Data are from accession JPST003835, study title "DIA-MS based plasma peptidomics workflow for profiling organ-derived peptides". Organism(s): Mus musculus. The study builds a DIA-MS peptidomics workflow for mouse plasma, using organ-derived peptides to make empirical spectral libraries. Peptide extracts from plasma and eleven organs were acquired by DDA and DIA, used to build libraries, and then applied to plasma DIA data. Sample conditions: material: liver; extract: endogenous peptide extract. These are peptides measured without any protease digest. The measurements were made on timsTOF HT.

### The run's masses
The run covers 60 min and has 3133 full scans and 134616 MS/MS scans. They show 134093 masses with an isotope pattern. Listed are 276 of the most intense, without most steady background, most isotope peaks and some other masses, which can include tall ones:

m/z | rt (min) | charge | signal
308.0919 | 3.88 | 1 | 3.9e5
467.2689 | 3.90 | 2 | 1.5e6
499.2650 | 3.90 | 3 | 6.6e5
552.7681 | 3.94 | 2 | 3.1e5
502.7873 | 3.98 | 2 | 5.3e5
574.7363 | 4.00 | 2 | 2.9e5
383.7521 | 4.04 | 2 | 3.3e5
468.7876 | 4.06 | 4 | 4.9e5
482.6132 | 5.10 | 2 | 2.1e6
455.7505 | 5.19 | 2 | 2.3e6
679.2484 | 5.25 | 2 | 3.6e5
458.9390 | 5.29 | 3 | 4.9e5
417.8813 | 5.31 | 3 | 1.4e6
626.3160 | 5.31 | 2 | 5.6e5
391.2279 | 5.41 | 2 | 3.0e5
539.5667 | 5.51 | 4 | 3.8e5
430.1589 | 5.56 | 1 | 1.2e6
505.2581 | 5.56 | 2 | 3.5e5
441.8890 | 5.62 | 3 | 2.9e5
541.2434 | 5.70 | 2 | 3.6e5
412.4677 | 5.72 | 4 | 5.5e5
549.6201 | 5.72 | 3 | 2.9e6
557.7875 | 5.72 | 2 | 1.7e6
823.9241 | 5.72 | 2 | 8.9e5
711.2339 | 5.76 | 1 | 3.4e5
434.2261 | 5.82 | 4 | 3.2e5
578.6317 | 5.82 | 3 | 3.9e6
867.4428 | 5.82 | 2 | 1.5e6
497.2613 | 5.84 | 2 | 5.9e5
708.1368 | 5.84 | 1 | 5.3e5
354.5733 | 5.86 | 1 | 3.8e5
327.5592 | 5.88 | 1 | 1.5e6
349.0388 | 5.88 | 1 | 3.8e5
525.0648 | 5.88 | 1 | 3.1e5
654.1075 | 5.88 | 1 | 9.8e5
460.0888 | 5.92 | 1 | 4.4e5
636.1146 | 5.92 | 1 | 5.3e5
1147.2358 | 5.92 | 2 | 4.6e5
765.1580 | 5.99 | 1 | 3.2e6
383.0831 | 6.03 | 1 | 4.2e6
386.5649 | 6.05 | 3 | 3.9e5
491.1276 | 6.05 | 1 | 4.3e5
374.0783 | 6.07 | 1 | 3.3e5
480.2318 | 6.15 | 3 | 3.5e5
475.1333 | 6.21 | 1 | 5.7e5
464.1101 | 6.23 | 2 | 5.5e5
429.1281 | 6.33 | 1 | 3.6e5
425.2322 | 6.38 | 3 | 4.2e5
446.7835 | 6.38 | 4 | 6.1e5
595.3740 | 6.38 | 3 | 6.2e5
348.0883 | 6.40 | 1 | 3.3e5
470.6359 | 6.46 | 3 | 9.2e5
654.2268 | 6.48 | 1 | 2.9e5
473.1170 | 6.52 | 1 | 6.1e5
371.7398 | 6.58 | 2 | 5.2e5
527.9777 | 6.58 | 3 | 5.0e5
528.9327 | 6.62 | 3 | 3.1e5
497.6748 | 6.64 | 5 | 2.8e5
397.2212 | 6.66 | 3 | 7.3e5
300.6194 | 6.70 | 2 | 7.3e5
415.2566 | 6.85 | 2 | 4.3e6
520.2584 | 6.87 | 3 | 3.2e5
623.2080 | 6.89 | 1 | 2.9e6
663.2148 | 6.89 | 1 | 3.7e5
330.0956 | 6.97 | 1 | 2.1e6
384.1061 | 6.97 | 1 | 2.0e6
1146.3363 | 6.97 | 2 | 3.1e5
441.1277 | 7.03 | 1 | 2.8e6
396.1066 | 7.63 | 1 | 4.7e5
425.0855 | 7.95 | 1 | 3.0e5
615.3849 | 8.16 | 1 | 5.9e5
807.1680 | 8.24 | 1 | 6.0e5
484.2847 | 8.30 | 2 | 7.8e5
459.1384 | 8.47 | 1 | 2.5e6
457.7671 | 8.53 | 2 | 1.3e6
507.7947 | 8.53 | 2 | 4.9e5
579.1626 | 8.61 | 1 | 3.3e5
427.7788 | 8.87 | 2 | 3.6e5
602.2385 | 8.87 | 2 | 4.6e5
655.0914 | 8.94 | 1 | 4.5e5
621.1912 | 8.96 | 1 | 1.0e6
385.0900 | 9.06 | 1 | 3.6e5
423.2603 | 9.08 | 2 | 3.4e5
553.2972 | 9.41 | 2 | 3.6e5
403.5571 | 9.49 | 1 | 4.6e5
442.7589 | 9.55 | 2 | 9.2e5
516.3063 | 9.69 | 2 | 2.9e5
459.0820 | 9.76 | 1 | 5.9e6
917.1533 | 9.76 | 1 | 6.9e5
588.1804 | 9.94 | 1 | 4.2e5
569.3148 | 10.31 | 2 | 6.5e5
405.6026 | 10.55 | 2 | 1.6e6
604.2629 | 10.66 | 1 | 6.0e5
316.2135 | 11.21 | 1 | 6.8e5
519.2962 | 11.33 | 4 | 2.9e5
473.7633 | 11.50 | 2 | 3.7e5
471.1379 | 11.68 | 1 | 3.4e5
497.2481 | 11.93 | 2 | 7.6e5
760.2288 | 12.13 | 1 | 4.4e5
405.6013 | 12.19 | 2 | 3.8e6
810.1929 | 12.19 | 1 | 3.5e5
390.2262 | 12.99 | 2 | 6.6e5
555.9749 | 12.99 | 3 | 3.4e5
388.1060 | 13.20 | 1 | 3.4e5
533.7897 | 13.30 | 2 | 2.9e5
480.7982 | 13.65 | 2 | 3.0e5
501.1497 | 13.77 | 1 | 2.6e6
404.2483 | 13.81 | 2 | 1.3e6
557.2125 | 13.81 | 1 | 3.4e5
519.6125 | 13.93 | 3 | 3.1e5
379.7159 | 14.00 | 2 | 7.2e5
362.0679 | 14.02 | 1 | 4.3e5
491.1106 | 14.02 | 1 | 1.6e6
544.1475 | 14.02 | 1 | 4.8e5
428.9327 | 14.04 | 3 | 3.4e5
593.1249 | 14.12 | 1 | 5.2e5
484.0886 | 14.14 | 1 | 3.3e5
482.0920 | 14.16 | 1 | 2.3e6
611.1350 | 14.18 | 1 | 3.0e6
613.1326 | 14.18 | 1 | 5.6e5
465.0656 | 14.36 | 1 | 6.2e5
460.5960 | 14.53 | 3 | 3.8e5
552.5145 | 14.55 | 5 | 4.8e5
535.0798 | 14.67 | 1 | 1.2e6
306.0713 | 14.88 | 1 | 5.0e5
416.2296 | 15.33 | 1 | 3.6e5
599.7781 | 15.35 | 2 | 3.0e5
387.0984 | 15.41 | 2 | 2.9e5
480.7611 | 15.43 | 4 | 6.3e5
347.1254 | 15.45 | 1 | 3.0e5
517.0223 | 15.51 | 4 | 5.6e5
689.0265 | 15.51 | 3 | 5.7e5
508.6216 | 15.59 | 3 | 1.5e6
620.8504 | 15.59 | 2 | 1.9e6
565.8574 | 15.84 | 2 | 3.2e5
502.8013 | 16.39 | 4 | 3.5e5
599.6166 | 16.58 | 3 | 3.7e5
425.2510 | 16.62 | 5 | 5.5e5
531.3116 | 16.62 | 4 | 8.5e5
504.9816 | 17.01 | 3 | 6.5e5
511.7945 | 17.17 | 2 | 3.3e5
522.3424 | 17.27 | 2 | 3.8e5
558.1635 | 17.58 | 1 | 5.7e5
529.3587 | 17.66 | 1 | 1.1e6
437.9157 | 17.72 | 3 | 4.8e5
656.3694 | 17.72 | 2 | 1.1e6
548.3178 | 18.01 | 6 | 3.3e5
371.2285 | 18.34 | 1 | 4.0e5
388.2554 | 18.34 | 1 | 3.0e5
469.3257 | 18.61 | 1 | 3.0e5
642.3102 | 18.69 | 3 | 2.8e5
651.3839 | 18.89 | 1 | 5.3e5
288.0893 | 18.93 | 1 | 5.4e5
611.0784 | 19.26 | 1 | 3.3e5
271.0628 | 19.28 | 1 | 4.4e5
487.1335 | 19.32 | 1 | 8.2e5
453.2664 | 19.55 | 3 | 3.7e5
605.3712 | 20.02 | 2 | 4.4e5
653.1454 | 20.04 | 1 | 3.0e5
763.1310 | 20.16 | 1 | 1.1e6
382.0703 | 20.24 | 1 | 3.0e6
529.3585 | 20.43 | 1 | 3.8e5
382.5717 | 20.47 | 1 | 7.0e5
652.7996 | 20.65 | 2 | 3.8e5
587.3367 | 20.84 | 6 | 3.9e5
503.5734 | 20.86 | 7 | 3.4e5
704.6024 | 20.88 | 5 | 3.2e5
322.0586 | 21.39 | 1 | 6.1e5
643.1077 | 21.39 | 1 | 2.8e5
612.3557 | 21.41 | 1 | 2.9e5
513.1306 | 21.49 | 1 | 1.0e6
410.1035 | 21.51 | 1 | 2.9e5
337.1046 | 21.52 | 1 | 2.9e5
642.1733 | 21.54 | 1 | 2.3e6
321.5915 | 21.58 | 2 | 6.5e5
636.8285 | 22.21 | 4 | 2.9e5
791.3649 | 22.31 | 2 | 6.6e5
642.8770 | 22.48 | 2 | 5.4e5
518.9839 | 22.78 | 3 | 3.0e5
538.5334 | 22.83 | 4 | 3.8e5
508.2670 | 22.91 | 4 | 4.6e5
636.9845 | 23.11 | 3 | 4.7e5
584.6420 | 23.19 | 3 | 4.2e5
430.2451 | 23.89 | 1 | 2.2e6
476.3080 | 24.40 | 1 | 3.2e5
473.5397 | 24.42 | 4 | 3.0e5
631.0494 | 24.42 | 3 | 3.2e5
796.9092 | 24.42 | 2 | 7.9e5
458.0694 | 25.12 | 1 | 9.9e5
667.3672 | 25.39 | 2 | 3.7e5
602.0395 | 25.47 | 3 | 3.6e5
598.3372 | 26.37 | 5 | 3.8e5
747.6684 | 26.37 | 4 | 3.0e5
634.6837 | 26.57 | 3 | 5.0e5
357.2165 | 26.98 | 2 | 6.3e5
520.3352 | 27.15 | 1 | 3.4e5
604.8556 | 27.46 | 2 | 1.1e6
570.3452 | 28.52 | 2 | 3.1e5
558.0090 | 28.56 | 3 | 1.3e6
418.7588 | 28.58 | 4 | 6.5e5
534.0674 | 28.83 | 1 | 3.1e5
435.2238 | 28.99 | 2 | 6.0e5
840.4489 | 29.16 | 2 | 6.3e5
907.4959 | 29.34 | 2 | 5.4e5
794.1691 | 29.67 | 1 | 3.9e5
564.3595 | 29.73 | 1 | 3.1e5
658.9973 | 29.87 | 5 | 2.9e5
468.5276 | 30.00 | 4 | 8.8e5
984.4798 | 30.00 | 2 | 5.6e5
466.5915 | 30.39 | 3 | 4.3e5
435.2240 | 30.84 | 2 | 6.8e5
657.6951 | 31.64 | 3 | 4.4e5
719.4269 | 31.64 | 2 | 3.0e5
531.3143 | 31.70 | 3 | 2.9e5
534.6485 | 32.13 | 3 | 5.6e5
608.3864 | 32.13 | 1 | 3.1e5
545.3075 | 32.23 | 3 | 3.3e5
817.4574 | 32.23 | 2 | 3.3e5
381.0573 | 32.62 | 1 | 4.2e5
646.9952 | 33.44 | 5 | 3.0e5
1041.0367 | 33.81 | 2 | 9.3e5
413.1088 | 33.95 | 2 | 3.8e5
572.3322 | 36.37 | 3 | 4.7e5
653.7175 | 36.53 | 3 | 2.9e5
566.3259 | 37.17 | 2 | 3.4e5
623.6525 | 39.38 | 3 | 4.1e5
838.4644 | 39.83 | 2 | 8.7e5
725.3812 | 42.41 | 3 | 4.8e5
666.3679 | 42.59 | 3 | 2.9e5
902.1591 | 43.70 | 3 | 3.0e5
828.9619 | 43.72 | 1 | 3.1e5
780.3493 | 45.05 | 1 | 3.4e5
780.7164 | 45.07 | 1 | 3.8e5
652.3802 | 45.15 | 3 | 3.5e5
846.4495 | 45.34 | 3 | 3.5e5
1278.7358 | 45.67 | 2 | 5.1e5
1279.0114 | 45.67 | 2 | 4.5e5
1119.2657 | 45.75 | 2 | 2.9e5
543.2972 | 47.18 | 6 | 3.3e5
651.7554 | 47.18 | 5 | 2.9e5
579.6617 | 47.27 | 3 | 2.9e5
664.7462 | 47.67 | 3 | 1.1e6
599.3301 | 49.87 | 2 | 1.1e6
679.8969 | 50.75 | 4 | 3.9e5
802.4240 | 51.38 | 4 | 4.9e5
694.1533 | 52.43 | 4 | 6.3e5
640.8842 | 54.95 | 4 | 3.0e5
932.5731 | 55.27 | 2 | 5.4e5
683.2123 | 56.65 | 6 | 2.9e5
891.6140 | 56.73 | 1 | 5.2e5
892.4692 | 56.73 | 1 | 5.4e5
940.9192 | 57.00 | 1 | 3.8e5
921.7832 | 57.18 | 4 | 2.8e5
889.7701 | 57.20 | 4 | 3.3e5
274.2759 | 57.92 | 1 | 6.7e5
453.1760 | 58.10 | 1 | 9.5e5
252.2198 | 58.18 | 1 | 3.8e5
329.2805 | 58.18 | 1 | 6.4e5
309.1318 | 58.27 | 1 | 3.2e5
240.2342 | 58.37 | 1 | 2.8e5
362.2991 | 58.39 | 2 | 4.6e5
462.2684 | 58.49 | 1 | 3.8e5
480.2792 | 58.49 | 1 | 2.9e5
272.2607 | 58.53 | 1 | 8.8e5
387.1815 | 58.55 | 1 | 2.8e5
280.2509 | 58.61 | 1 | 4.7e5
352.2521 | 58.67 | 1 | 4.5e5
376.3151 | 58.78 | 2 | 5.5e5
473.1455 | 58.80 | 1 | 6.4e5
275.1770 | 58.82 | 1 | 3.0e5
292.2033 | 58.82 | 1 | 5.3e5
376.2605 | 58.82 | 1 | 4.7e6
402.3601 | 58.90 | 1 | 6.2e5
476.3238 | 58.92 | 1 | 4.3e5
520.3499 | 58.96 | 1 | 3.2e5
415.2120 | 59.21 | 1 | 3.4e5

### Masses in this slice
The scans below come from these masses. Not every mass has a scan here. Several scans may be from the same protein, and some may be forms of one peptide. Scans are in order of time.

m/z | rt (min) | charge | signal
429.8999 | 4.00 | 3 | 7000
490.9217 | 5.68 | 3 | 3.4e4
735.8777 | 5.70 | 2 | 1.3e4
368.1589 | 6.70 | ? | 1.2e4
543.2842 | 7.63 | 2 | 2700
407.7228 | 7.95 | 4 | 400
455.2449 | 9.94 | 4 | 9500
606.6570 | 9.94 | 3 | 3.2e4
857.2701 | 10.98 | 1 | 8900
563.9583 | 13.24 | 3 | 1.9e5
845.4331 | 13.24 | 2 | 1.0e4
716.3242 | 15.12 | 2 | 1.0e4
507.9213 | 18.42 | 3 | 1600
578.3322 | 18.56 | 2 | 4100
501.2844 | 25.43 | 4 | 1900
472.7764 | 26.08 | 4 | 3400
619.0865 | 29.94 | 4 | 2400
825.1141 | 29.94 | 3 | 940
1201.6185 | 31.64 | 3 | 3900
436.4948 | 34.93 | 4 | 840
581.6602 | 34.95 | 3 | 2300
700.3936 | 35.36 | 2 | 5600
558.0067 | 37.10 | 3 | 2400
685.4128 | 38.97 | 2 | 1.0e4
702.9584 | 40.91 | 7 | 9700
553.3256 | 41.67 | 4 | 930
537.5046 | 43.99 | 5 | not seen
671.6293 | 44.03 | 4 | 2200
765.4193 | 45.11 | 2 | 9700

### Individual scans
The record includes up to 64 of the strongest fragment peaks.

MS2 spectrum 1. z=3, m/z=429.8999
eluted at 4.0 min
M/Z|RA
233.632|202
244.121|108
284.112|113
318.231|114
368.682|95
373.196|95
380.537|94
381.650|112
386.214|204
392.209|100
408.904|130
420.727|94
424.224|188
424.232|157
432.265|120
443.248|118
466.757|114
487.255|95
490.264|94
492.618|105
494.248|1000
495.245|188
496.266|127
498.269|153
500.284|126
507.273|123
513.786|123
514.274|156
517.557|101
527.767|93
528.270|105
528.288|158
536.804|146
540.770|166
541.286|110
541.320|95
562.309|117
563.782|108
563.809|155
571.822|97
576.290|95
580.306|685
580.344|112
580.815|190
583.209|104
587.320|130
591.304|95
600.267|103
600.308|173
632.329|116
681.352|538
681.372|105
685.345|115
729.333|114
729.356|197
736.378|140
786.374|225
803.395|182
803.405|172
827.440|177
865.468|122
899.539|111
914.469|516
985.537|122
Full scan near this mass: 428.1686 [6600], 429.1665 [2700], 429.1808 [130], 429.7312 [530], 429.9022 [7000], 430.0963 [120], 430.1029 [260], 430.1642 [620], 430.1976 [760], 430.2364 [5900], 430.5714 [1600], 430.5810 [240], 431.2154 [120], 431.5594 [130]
Explained peaks:
  424.224 y3+
  681.352 y5+
  494.248 b4+
  736.378 b6+
  514.274 b8++
  914.469 y7-NH3+
  600.308 y9-NH3++
Proposed peptide: AREHIEKYKN
Assignment confidence: 0.99
From: Medium-chain specific acyl-CoA dehydrogenase, mitochondrial (Acadm, P45952)

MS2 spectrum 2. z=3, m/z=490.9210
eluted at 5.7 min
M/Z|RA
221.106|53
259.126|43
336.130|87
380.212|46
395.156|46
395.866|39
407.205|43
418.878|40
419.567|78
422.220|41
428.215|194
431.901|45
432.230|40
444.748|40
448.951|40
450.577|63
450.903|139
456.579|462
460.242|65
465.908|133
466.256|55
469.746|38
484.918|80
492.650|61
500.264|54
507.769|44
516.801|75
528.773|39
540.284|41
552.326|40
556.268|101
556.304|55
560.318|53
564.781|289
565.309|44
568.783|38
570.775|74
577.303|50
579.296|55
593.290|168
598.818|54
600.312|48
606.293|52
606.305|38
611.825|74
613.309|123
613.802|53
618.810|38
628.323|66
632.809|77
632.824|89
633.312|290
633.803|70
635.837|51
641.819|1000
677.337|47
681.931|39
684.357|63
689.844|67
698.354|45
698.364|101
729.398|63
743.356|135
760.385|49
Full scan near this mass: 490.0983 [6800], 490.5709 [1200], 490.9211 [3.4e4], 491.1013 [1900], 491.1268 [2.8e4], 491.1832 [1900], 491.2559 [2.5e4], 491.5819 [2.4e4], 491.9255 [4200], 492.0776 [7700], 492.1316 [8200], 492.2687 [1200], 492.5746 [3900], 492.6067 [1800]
Explained peaks:
  611.825 y12++
  336.130 b3+
  606.305 b6+
  743.356 b7+
  500.264 b9++
  564.781 b10++
  613.309 b11++
  641.819 b12++
  698.364 b13++
  460.242 y9-NH3++
  259.126 b5-H2O++
  556.268 b10-NH3++
  632.809 b12-H2O++
  633.312 b12-NH3++
  689.844 b13-NH3++
  221.106 a2+
  484.918 precursor-H2O+++
Proposed peptide: (-17.03)-QHSKAAHKQEPGLG
Assignment confidence: 0.99
From: Medium-chain specific acyl-CoA dehydrogenase, mitochondrial (Acadm, P45952)

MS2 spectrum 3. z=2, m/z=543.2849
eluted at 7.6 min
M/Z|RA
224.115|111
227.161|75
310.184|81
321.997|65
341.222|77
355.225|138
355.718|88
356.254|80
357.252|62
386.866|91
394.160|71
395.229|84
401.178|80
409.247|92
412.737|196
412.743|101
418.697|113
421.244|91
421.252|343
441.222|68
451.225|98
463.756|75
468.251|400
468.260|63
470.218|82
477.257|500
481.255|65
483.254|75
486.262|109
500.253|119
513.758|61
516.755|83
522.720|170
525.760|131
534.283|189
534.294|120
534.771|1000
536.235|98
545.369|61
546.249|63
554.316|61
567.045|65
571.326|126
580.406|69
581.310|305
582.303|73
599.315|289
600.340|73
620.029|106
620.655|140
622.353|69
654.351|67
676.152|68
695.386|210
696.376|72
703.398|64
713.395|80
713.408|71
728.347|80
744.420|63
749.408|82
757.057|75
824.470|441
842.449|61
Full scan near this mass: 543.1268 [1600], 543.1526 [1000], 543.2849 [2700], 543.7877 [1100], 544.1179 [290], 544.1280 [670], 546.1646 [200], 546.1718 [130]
Explained peaks:
  421.252 y7++
  500.253 b4+
  599.315 b5+
  696.376 b6+
  824.470 b7+
  412.737 b7++
  477.257 b8++
  470.218 y4-NH3+
  581.310 b5-H2O+
  582.303 b5-NH3+
  468.251 b8-H2O++
  571.326 a5+
  534.283 precursor-H2O++
  534.771 precursor-NH3++
Proposed peptide: EDVRVPKEN
Assignment confidence: 0.99
From: Medium-chain specific acyl-CoA dehydrogenase, mitochondrial (Acadm, P45952)

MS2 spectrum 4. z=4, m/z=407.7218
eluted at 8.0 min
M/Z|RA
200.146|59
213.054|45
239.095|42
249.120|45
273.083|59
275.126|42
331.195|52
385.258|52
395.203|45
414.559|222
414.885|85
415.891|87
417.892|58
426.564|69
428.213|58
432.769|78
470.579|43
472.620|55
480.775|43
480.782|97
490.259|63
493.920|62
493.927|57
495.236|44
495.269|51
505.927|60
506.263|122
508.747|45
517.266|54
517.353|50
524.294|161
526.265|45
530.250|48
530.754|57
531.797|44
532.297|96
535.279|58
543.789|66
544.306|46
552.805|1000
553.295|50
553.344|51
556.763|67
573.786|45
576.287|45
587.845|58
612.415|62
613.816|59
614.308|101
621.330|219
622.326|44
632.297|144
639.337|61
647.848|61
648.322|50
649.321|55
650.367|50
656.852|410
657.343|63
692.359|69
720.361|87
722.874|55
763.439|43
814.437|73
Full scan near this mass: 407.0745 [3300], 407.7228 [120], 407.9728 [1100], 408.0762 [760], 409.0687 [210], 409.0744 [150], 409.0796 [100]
Explained peaks:
  385.258 y3+
  650.367 y6+
  480.775 y9++
  524.294 y10++
  552.805 y11++
  621.330 y12++
  414.559 y12+++
  656.852 y13++
  543.789 y11-H2O++
  647.848 y13-H2O++
  506.263 b5-H2O+
  814.437 precursor++
Proposed peptide: LAMAHGSPGRGHAIPR
Assignment confidence: 0.90
From: Retinol dehydrogenase 13 (Rdh13, Q8CEE7)

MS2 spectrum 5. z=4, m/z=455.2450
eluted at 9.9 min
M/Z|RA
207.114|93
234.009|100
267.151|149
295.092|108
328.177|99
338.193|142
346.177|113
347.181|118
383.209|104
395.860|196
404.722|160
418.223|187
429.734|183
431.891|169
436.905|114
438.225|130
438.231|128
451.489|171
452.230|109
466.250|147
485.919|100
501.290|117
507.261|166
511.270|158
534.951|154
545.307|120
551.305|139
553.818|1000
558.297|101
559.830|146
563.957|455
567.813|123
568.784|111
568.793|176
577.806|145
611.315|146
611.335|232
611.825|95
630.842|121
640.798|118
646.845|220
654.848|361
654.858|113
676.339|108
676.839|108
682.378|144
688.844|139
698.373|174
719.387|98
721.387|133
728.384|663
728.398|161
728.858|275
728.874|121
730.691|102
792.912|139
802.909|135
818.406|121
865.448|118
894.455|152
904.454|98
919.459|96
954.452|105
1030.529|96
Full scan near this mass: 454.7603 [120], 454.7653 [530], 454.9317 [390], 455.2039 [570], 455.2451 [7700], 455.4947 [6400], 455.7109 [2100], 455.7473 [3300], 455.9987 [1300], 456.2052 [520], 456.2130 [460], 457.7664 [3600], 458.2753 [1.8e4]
Explained peaks:
  721.387 y7+
  553.818 y10++
  611.335 y11++
  654.848 y12++
  436.905 y12+++
  728.384 y13++
  485.919 y13+++
  534.951 y14+++
  563.957 y15+++
  545.307 y10-NH3++
  719.387 y13-H2O++
  792.912 y14-H2O++
  346.177 b3-NH3+
Proposed peptide: KSFFSDKRTTTTRVGS
Assignment confidence: 0.90
From: Transmembrane emp24 domain-containing protein 7 (Tmed7, D3YZZ5)

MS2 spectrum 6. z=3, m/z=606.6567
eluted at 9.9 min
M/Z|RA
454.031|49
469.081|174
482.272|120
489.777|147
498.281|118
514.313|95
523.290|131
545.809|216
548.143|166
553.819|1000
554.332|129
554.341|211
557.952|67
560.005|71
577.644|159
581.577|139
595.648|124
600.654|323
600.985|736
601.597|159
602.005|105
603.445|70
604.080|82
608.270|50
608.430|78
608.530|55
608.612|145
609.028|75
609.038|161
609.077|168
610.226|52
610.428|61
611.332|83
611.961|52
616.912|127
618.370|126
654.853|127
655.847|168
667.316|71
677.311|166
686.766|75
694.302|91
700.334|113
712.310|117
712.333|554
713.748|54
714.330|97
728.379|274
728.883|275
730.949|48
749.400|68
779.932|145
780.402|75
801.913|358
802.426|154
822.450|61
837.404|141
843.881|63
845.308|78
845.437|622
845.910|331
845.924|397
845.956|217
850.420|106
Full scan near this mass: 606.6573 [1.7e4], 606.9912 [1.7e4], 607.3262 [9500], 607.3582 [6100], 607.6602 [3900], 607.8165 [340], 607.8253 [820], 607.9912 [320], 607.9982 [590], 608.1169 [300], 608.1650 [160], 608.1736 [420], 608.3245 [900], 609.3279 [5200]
The same neutral mass as scan 5, in a different charge state and at about the same time. Shared peaks include scan 5's y10++, y11++, y12++ and y13++.
Explained peaks:
  489.777 y9++
  553.819 y10++
  611.332 y11++
  654.853 y12++
  728.379 y13++
  801.913 y14++
  845.437 y15++
  712.333 b6+
  600.654 precursor-H2O+++
  600.985 precursor-NH3+++
  728.883 y13++ 13C
Proposed peptide: KSFFSDKRTTTTRVGS
Assignment confidence: 0.90
From: Transmembrane emp24 domain-containing protein 7 (Tmed7, D3YZZ5)

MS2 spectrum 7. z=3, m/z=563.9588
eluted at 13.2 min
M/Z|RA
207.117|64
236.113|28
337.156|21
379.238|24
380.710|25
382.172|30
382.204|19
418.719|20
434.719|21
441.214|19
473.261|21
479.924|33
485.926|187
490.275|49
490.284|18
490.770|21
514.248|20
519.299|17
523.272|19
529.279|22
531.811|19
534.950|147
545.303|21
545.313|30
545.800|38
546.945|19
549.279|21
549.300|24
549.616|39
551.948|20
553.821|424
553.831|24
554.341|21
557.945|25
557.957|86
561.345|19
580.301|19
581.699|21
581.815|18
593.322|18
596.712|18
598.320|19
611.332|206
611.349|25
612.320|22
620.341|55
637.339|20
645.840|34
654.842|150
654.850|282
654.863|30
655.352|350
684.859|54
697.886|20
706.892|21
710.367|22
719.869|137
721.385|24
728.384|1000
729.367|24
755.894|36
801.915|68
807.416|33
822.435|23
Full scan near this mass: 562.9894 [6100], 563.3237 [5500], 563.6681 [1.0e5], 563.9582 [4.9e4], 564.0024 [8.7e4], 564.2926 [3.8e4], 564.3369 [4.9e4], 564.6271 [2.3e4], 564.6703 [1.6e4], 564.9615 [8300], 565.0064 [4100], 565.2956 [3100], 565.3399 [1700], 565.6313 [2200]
Compared with scan 6, this peptide measures about 128.09 Da lighter. Recurring here: scan 6's y10++, y11++, y12++, y13++ and y14++.
Explained peaks:
  620.341 y6+
  721.385 y7+
  822.435 y8+
  553.821 y10++
  611.332 y11++
  654.850 y12++
  728.384 y13++
  485.926 y13+++
  801.915 y14++
  534.950 y14+++
  382.172 b3+
  434.719 b7++
  545.303 y10-NH3++
  645.840 y12-H2O++
  719.869 y13-NH3++
  755.894 b13-NH3++
  207.117 a2+
  557.957 precursor-H2O+++
  655.352 y12++ 13C
Proposed peptide: SFFSDKRTTTTRVGS
Assignment confidence: 0.99
From: Transmembrane emp24 domain-containing protein 7 (Tmed7, D3YZZ5)

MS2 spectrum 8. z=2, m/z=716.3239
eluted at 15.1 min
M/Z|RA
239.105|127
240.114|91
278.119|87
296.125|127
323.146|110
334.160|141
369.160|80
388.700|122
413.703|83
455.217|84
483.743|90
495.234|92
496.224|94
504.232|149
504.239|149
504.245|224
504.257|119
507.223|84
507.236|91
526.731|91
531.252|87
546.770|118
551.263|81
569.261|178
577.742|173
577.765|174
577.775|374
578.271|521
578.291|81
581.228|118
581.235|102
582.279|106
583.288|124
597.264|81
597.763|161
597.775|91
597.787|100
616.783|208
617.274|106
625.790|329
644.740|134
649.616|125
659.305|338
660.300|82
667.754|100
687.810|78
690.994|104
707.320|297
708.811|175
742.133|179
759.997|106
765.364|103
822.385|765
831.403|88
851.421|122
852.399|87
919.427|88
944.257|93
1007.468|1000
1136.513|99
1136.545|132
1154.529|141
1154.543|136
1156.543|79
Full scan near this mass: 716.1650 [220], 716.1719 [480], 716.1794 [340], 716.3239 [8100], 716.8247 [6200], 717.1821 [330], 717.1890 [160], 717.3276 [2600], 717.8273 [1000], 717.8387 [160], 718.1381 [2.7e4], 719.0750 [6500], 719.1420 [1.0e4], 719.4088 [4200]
Explained peaks: none
Proposed peptide: not identified

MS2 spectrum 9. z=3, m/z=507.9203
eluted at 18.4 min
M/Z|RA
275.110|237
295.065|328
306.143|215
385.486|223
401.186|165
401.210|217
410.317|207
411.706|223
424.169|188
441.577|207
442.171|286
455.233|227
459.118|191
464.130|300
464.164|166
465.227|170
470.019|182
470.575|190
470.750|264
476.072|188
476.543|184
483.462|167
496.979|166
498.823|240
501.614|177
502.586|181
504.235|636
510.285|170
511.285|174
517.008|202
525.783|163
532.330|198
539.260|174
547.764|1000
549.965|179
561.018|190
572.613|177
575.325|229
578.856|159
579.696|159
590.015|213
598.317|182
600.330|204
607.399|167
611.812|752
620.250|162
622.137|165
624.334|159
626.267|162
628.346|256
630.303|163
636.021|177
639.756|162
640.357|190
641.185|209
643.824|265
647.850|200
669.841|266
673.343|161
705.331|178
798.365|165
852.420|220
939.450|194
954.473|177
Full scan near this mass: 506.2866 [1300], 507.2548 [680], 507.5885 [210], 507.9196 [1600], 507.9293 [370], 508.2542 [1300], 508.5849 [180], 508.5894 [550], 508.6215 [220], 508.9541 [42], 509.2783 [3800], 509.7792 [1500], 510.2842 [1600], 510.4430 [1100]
Explained peaks:
  511.285 y4+
  598.317 y5+
  411.706 y7++
  547.764 y11++
  611.812 y12++
Proposed peptide: (+42.01)-AWKSGGASHSELIH
Assignment confidence: 0.90
From: Protein-L-isoaspartate(D-aspartate) O-methyltransferase (Pcmt1, P23506)

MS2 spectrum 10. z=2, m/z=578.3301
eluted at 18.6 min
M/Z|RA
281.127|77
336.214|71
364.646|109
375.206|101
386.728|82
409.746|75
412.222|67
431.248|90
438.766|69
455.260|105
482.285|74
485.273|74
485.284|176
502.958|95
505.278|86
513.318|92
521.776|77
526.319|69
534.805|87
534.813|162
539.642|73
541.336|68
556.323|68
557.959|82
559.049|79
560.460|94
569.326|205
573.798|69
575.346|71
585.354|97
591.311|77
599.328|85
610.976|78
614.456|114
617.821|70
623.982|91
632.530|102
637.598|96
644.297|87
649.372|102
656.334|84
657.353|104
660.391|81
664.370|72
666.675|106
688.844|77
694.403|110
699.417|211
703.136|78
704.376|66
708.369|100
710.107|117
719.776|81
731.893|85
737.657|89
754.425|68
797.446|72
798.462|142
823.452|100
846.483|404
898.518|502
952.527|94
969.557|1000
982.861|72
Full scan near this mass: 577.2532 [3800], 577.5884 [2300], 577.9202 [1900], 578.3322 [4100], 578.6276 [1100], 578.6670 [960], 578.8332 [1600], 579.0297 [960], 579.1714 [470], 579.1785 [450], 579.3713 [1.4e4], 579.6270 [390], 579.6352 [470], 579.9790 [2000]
Explained peaks:
  898.518 y7+
  969.557 y8+
  485.284 y8++
  534.813 y9++
  699.417 b7+
  846.483 b8+
  505.278 b9++
  952.527 y8-NH3+
  412.222 b5-H2O+
  569.326 precursor-H2O++
Proposed peptide: SVATARIFYK
Assignment confidence: 0.99
From: Epoxide hydrolase 1 (Ephx1, Q9D379)

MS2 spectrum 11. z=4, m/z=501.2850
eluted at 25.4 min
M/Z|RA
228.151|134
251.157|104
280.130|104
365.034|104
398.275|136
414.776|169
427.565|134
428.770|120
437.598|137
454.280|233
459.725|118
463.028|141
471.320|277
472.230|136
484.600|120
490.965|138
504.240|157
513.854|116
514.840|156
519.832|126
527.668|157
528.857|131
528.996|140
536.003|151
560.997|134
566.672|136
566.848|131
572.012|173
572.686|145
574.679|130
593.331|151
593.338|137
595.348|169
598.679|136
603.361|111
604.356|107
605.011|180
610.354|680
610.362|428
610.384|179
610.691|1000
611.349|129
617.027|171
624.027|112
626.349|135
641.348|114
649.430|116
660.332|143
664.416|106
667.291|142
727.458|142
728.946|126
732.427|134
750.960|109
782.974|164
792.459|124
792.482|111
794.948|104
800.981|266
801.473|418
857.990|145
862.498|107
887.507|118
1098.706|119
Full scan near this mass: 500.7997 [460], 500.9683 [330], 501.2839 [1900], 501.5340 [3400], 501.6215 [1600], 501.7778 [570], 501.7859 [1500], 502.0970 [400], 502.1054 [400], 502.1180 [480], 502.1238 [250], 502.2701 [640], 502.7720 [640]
Explained peaks:
  504.240 y4+
  660.332 y6+
  728.946 y13++
  800.981 y15++
  572.012 y16+++
  610.354 y17+++
  624.027 b17+++
  792.459 y15-NH3++
  610.691 y17+++ 13C
Proposed peptide: (+42.01)-MDLSGVKKKSLLGVKENN
Assignment confidence: 0.90
From: RNA-binding protein with serine-rich domain 1 (Rnps1, Q99M28)

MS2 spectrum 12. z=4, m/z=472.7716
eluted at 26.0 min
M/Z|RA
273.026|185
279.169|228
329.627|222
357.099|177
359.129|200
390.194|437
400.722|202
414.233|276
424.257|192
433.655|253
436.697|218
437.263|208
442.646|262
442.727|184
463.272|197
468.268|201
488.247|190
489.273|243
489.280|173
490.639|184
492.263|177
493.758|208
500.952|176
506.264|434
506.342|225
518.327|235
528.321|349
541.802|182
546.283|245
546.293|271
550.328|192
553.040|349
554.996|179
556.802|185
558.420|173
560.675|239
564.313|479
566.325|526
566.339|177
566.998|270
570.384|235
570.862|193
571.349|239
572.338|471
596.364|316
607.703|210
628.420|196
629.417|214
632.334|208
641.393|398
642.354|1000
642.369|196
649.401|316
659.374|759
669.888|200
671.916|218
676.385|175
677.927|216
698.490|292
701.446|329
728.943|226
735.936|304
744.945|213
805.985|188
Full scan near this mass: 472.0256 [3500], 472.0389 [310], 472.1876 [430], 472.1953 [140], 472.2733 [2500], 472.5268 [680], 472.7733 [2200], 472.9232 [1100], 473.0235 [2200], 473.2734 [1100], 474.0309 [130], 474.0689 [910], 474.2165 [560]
Relative to scan 11, the neutral mass is about 114.05 Da lighter. Moved by the same mass, divided by the ion's charge: scan 11's y4+ to 390.194 (y3+ here), y13++ to 671.916 (y12++ here), y17+++ to 572.338 (y16+++ here).
Explained peaks:
  390.194 y3+
  489.273 y4+
  546.293 y5+
  659.374 y6+
  671.916 y12++
  572.338 y16+++
  642.354 y6-NH3+
  442.727 b8-NH3++
  468.268 precursor-H2O++++
  414.233 internal GVKE
Proposed peptide: (+42.01)-MDLSGVKKKSLLGVKEN
Assignment confidence: 0.90
From: RNA-binding protein with serine-rich domain 1 (Rnps1, Q99M28)

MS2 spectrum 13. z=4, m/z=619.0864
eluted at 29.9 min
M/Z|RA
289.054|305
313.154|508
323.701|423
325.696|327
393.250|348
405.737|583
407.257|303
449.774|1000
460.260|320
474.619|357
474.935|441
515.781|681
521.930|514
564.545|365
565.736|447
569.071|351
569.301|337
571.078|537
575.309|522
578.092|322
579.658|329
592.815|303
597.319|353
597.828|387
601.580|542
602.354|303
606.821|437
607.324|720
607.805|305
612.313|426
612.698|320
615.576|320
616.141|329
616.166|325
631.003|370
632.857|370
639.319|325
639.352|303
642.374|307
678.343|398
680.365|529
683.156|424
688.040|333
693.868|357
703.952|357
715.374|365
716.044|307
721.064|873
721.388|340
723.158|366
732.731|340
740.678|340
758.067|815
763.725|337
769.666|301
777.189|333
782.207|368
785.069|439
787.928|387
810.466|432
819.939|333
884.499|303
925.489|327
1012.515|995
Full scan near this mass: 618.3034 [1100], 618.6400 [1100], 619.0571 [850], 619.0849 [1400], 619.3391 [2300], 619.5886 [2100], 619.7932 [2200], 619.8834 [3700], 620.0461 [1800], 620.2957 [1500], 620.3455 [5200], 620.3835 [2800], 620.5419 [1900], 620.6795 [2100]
Explained peaks:
  313.154 y2+
  810.466 y7+
  405.737 y7++
  925.489 y8+
  1012.515 y9+
  606.821 y11++
  819.939 y15++
  763.725 y20+++
  721.064 b20+++
  597.828 y11-H2O++
Proposed peptide: ALQQEHKAEIITVSDGRGVKFF
Assignment confidence: 0.90
From: Vacuolar protein-sorting-associated protein 25 (Vps25, Q9CQ80)

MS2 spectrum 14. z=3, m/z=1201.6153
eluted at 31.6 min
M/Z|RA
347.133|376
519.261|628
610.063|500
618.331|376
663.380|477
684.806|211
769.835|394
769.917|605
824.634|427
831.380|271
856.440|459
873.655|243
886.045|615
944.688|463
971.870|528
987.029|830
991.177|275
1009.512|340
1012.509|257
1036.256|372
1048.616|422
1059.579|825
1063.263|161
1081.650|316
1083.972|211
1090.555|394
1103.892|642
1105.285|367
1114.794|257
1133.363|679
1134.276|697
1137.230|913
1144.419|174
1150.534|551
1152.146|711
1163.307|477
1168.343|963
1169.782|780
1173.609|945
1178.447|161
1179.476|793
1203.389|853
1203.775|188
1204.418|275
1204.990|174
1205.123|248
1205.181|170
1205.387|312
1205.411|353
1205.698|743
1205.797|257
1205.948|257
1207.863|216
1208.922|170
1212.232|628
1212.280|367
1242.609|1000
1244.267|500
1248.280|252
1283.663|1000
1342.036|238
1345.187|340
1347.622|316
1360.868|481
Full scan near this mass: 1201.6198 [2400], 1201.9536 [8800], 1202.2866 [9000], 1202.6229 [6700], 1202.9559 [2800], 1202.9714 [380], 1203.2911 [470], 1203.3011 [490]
Explained peaks: none
Proposed peptide: no peptide assigned

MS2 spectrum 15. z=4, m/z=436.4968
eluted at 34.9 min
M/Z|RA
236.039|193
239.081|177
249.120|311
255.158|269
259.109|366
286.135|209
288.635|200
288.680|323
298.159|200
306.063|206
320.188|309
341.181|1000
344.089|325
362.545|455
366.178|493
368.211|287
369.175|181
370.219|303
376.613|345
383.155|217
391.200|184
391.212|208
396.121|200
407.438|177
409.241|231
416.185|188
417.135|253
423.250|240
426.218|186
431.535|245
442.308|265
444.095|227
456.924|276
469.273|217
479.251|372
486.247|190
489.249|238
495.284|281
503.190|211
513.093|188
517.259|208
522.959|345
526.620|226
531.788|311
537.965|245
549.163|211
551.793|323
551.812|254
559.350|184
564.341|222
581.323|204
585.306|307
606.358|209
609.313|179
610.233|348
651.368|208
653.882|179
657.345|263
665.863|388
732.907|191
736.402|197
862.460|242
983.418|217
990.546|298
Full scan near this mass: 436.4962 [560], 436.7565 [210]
Explained peaks:
  341.181 y3+
  469.273 y4+
  551.812 y9++
  368.211 y9+++
  665.863 y11++
  657.345 y11-NH3++
Proposed peptide: IEGLDIHFIHVKPPQ
Assignment confidence: 0.90
From: Epoxide hydrolase 1 (Ephx1, Q9D379)

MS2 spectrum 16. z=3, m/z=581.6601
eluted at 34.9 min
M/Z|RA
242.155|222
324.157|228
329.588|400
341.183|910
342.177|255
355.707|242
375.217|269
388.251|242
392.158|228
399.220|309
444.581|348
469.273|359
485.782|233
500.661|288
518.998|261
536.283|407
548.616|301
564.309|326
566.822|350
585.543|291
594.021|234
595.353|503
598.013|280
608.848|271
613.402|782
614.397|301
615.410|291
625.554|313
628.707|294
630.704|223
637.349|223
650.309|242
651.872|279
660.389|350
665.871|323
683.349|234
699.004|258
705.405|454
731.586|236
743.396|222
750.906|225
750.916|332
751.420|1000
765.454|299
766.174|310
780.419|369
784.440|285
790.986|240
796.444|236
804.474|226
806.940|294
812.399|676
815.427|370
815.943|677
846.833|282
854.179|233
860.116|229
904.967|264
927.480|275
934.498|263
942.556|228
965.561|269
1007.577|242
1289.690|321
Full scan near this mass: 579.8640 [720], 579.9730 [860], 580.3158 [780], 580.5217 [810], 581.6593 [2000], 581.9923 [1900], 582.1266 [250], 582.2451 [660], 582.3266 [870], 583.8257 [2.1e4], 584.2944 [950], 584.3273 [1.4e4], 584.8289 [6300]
The same neutral mass as scan 15, at another charge and at about the same time. Shared peaks include that scan's y3+, y4+ and y11++.
Explained peaks:
  341.183 y3+
  469.273 y4+
  705.405 y6+
  965.561 y8+
  665.871 y11++
  750.916 y13++
  815.427 y14++
  324.157 y3-NH3+
  806.940 y14-NH3++
Proposed peptide: IEGLDIHFIHVKPPQ
Assignment confidence: 0.99
From: Epoxide hydrolase 1 (Ephx1, Q9D379)

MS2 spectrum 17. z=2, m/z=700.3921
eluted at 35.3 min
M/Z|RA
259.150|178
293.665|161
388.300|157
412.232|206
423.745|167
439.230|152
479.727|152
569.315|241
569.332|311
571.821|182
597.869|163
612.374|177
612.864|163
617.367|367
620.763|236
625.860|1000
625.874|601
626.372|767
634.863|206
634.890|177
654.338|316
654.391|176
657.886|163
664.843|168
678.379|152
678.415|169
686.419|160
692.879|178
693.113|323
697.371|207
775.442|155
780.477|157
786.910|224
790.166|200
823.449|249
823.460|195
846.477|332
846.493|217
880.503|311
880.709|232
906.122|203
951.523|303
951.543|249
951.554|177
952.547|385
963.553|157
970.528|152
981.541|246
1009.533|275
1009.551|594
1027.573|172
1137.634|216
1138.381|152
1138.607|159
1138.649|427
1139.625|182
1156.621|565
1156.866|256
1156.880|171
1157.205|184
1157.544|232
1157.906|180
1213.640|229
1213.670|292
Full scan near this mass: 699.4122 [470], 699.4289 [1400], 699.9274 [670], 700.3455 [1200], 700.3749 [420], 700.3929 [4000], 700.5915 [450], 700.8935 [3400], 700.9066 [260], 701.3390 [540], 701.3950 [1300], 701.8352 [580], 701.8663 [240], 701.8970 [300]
Explained peaks:
  571.821 y9++
  1213.670 y10+
  293.665 b6++
  846.477 b8+
  423.745 b8++
  1009.551 b9+
  1137.634 b10+
  569.332 b10++
  625.860 b11++
  569.315 b6-NH3+
  981.541 a9+
  439.230 internal FYK
Proposed peptide: SVATARIFYKLM
Assignment confidence: 0.98
From: Epoxide hydrolase 1 (Ephx1, Q9D379)

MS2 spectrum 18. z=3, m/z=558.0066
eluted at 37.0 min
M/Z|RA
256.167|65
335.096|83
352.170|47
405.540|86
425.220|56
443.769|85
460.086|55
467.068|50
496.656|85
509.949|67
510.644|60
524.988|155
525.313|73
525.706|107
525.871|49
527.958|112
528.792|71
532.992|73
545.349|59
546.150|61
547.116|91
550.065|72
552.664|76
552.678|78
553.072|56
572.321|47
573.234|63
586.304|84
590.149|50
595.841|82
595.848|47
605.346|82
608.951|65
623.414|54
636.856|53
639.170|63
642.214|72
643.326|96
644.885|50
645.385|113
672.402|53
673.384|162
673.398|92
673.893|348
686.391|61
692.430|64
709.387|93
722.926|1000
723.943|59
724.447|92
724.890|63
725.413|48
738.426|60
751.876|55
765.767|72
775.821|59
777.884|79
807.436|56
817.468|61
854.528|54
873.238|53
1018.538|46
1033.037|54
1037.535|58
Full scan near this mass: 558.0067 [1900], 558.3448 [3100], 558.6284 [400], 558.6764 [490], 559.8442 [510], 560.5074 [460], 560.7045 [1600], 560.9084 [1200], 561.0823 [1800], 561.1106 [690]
Explained peaks: none
Proposed peptide: unassigned

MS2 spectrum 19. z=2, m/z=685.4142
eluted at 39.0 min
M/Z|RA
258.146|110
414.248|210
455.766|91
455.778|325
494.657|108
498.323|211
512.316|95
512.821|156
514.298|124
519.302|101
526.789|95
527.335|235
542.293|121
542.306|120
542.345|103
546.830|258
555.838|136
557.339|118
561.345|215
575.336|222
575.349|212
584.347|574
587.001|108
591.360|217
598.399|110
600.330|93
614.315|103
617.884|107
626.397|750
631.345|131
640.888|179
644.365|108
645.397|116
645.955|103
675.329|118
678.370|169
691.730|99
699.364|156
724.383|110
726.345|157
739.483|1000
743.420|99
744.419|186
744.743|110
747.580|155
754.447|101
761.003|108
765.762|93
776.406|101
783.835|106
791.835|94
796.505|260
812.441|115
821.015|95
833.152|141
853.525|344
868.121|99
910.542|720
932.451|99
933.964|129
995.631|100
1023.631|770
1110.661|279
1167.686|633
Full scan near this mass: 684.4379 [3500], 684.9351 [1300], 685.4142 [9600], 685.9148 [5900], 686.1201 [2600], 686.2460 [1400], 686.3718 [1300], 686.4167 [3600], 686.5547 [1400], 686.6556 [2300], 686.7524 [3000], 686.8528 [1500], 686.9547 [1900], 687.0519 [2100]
Explained peaks:
  631.345 y8+
  744.419 y9+
  414.248 b4+
  527.335 b5+
  626.397 b6+
  739.483 b7+
  796.505 b8+
  853.525 b9+
  910.542 b10+
  455.778 b10++
  1023.631 b11+
  512.316 b11++
  1110.661 b12+
  555.838 b12++
  1167.686 b13+
  584.347 b13++
  640.888 b14++
  546.830 b12-H2O++
  575.336 b13-H2O++
  995.631 a11+
  258.146 internal GIS
Proposed peptide: GRTVIVLGGGISGLA
Assignment confidence: 0.99
From: Protoporphyrinogen oxidase (Ppox, P51175)

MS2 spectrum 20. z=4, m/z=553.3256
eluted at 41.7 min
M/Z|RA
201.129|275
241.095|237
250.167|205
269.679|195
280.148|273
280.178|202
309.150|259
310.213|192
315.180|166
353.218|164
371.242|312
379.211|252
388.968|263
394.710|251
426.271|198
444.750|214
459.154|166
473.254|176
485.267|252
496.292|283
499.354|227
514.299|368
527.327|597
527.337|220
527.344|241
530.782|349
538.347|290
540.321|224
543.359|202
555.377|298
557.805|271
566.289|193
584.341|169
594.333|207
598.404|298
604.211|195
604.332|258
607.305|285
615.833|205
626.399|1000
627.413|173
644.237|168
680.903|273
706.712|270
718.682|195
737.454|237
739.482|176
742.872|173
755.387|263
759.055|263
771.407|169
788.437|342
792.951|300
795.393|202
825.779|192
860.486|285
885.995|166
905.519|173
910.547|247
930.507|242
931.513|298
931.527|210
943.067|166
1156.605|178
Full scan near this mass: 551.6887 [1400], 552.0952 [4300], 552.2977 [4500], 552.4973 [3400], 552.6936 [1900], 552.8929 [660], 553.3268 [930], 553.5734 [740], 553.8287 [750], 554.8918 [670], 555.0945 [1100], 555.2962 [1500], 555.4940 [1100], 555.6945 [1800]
Compared with scan 19, this peptide measures about 840.46 Da heavier. The peaks in common include that scan's b5+, b6+, b7+, b10+ and b13++.
Explained peaks:
  538.347 y4+
  269.679 y4++
  788.437 y6+
  930.507 y8+
  594.333 y11++
  792.951 y16++
  315.180 b3+
  527.327 b5+
  626.399 b6+
  739.482 b7+
  910.547 b10+
  584.341 b13++
  905.519 b19++
  771.407 y6-NH3+
  598.404 a6+
Proposed peptide: GRTVIVLGGGISGLAASYHLIR
Assignment confidence: 0.99
From: Protoporphyrinogen oxidase (Ppox, P51175)

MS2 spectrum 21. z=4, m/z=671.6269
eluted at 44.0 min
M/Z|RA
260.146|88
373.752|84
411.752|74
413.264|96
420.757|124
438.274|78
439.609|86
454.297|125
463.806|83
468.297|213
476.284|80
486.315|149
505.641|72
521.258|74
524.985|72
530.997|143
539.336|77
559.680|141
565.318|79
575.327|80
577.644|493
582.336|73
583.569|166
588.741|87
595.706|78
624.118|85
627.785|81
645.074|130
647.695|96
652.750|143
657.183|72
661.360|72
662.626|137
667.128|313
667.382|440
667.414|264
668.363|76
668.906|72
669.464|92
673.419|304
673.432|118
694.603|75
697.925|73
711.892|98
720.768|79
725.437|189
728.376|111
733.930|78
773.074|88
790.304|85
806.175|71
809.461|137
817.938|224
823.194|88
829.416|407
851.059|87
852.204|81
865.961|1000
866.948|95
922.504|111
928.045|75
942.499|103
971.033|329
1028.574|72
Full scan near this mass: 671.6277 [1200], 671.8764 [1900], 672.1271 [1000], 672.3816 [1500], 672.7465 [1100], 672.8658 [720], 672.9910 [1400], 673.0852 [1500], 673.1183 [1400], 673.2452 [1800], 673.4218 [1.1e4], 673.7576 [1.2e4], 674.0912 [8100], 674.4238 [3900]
Explained peaks:
  565.318 y4+
  728.376 y5+
  829.416 y6+
  942.499 y7+
  865.961 y14++
  577.644 y14+++
  922.504 y15++
  971.033 y16++
  647.695 y16+++
  809.461 y20+++
  420.757 b7++
  928.045 b16++
  725.437 b6-H2O+
  411.752 b7-H2O++
  468.297 b8-H2O++
  667.128 precursor-H2O++++
  667.382 precursor-NH3++++
  260.146 internal MK
  486.315 internal IMKL
Proposed peptide: EKIMKLPLPESLKAYLTYFRDK
Assignment confidence: 0.90
From: Protein-L-isoaspartate O-methyltransferase domain-containing protein 1 (Pcmtd1, P59913)

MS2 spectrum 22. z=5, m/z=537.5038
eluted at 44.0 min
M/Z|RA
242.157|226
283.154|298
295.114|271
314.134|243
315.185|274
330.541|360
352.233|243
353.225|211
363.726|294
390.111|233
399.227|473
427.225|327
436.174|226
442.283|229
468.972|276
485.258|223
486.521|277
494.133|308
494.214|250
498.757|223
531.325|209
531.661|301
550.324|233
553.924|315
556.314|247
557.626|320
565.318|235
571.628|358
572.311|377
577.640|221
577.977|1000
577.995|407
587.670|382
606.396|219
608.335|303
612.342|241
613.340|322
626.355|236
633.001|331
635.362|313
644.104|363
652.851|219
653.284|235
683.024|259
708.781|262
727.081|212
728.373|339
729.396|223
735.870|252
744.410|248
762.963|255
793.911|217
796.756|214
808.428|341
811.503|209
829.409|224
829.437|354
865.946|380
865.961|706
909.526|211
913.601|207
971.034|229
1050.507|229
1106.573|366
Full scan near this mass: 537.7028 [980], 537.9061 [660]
Same neutral mass as scan 21, at another charge and at about the same time. Shared peaks include that scan's y4+, y5+, y6+, y14++, y14+++ and y16++.
Explained peaks:
  565.318 y4+
  283.154 y4++
  728.373 y5+
  829.409 y6+
  652.851 y10++
  865.961 y14++
  577.640 y14+++
  971.034 y16++
  744.410 y12-NH3++
  808.428 y13-H2O++
  353.225 b3-H2O+
  612.342 b5-H2O+
  613.340 b5-NH3+
  314.134 internal PES
  626.355 internal PESLKA
Proposed peptide: EKIMKLPLPESLKAYLTYFRDK
Assignment confidence: 0.90
From: Protein-L-isoaspartate O-methyltransferase domain-containing protein 1 (Pcmtd1, P59913)

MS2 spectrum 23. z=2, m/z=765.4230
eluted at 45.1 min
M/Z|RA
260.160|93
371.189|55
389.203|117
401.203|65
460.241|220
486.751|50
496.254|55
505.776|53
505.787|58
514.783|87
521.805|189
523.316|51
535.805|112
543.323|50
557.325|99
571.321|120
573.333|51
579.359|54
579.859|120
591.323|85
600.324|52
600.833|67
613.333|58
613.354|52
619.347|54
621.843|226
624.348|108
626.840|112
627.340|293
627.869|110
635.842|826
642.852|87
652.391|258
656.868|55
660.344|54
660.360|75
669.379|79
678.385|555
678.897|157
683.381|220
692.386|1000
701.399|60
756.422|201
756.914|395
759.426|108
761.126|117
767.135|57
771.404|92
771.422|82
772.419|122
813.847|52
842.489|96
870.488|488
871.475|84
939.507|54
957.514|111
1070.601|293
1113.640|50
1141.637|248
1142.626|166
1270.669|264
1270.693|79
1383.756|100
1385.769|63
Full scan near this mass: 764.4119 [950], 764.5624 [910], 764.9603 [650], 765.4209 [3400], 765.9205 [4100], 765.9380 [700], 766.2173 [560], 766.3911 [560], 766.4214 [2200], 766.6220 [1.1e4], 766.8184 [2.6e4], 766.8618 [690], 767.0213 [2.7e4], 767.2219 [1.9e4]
Explained peaks:
  260.160 y2+
  389.203 y3+
  460.241 y4+
  573.333 y5+
  660.360 y6+
  759.426 y7+
  652.391 y11++
  496.254 b4+
  624.348 b5+
  771.422 b6+
  870.488 b7+
  957.514 b8+
  1070.601 b9+
  535.805 b9++
  1141.637 b10+
  571.321 b10++
  1270.669 b11+
  635.842 b11++
  1383.756 b12+
  692.386 b12++
  371.189 y3-H2O+
  701.399 y12-NH3++
  939.507 b8-H2O+
  626.840 b11-H2O++
  683.381 b12-H2O++
  842.489 a7+
  1113.640 a10+
  756.422 precursor-H2O++
  756.914 precursor-NH3++
  401.203 internal SLAE
Proposed peptide: (-17.03)-QDIRKFVSLAELQ
Assignment confidence: 0.99
From: Epoxide hydrolase 1 (Ephx1, Q9D379)

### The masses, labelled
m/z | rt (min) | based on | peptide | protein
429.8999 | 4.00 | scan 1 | AREHIEKYKN | Acadm
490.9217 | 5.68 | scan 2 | (-17.03)-QHSKAAHKQEPGLG | Acadm
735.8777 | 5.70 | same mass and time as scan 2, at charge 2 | (-17.03)-QHSKAAHKQEPGLG | Acadm
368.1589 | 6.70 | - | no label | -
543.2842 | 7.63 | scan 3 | EDVRVPKEN | Acadm
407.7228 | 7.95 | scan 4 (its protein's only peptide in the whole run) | LAMAHGSPGRGHAIPR | Rdh13 (rests on one peptide)
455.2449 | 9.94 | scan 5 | KSFFSDKRTTTTRVGS | Tmed7
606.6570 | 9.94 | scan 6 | KSFFSDKRTTTTRVGS | Tmed7
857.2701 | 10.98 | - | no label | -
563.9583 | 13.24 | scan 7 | SFFSDKRTTTTRVGS | Tmed7
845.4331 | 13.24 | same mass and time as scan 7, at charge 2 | SFFSDKRTTTTRVGS | Tmed7
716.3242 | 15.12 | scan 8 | no label | -
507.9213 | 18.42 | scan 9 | (+42.01)-AWKSGGASHSELIH | Pcmt1
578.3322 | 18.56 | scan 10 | SVATARIFYK | Ephx1
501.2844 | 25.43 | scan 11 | (+42.01)-MDLSGVKKKSLLGVKENN | Rnps1
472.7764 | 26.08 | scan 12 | (+42.01)-MDLSGVKKKSLLGVKEN | Rnps1
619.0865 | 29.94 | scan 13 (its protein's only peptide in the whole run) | ALQQEHKAEIITVSDGRGVKFF | Vps25 (rests on one peptide)
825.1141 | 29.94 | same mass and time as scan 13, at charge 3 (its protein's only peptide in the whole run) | ALQQEHKAEIITVSDGRGVKFF | Vps25 (rests on one peptide)
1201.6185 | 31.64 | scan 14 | no label | -
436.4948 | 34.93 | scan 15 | IEGLDIHFIHVKPPQ | Ephx1
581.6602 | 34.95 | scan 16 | IEGLDIHFIHVKPPQ | Ephx1
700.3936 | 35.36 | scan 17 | SVATARIFYKLM | Ephx1
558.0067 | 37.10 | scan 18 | no label | -
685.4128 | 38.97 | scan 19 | GRTVIVLGGGISGLA | Ppox
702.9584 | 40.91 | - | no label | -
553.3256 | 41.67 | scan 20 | GRTVIVLGGGISGLAASYHLIR | Ppox
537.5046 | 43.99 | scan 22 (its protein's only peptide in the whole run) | EKIMKLPLPESLKAYLTYFRDK | Pcmtd1 (rests on one peptide)
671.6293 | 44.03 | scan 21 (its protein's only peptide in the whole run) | EKIMKLPLPESLKAYLTYFRDK | Pcmtd1 (rests on one peptide)
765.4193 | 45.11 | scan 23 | (-17.03)-QDIRKFVSLAELQ | Ephx1

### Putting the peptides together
- Scans 1, 2 and 3: 3 peptides of Medium-chain specific acyl-CoA dehydrogenase, mitochondrial (Acadm, P45952). These scans cover residues 23-36, 253-261 and 412-421 of its 421 residues.
- Scans 5, 6 and 7: 2 peptides of Transmembrane emp24 domain-containing protein 7 (Tmed7, D3YZZ5). These scans cover residues 209-224 of its 224 residues.
- Scans 10, 15, 16, 17 and 23: 4 peptides of Epoxide hydrolase 1 (Ephx1, Q9D379). These scans cover residues 120-134, 201-212 and 443-455 of its 455 residues.
- Scans 11 and 12: 2 peptides of RNA-binding protein with serine-rich domain 1 (Rnps1, Q99M28). These scans cover residues 1-18 of its 305 residues.
- Scans 19 and 20: 2 peptides of Protoporphyrinogen oxidase (Ppox, P51175). These scans cover residues 2-23 of its 477 residues.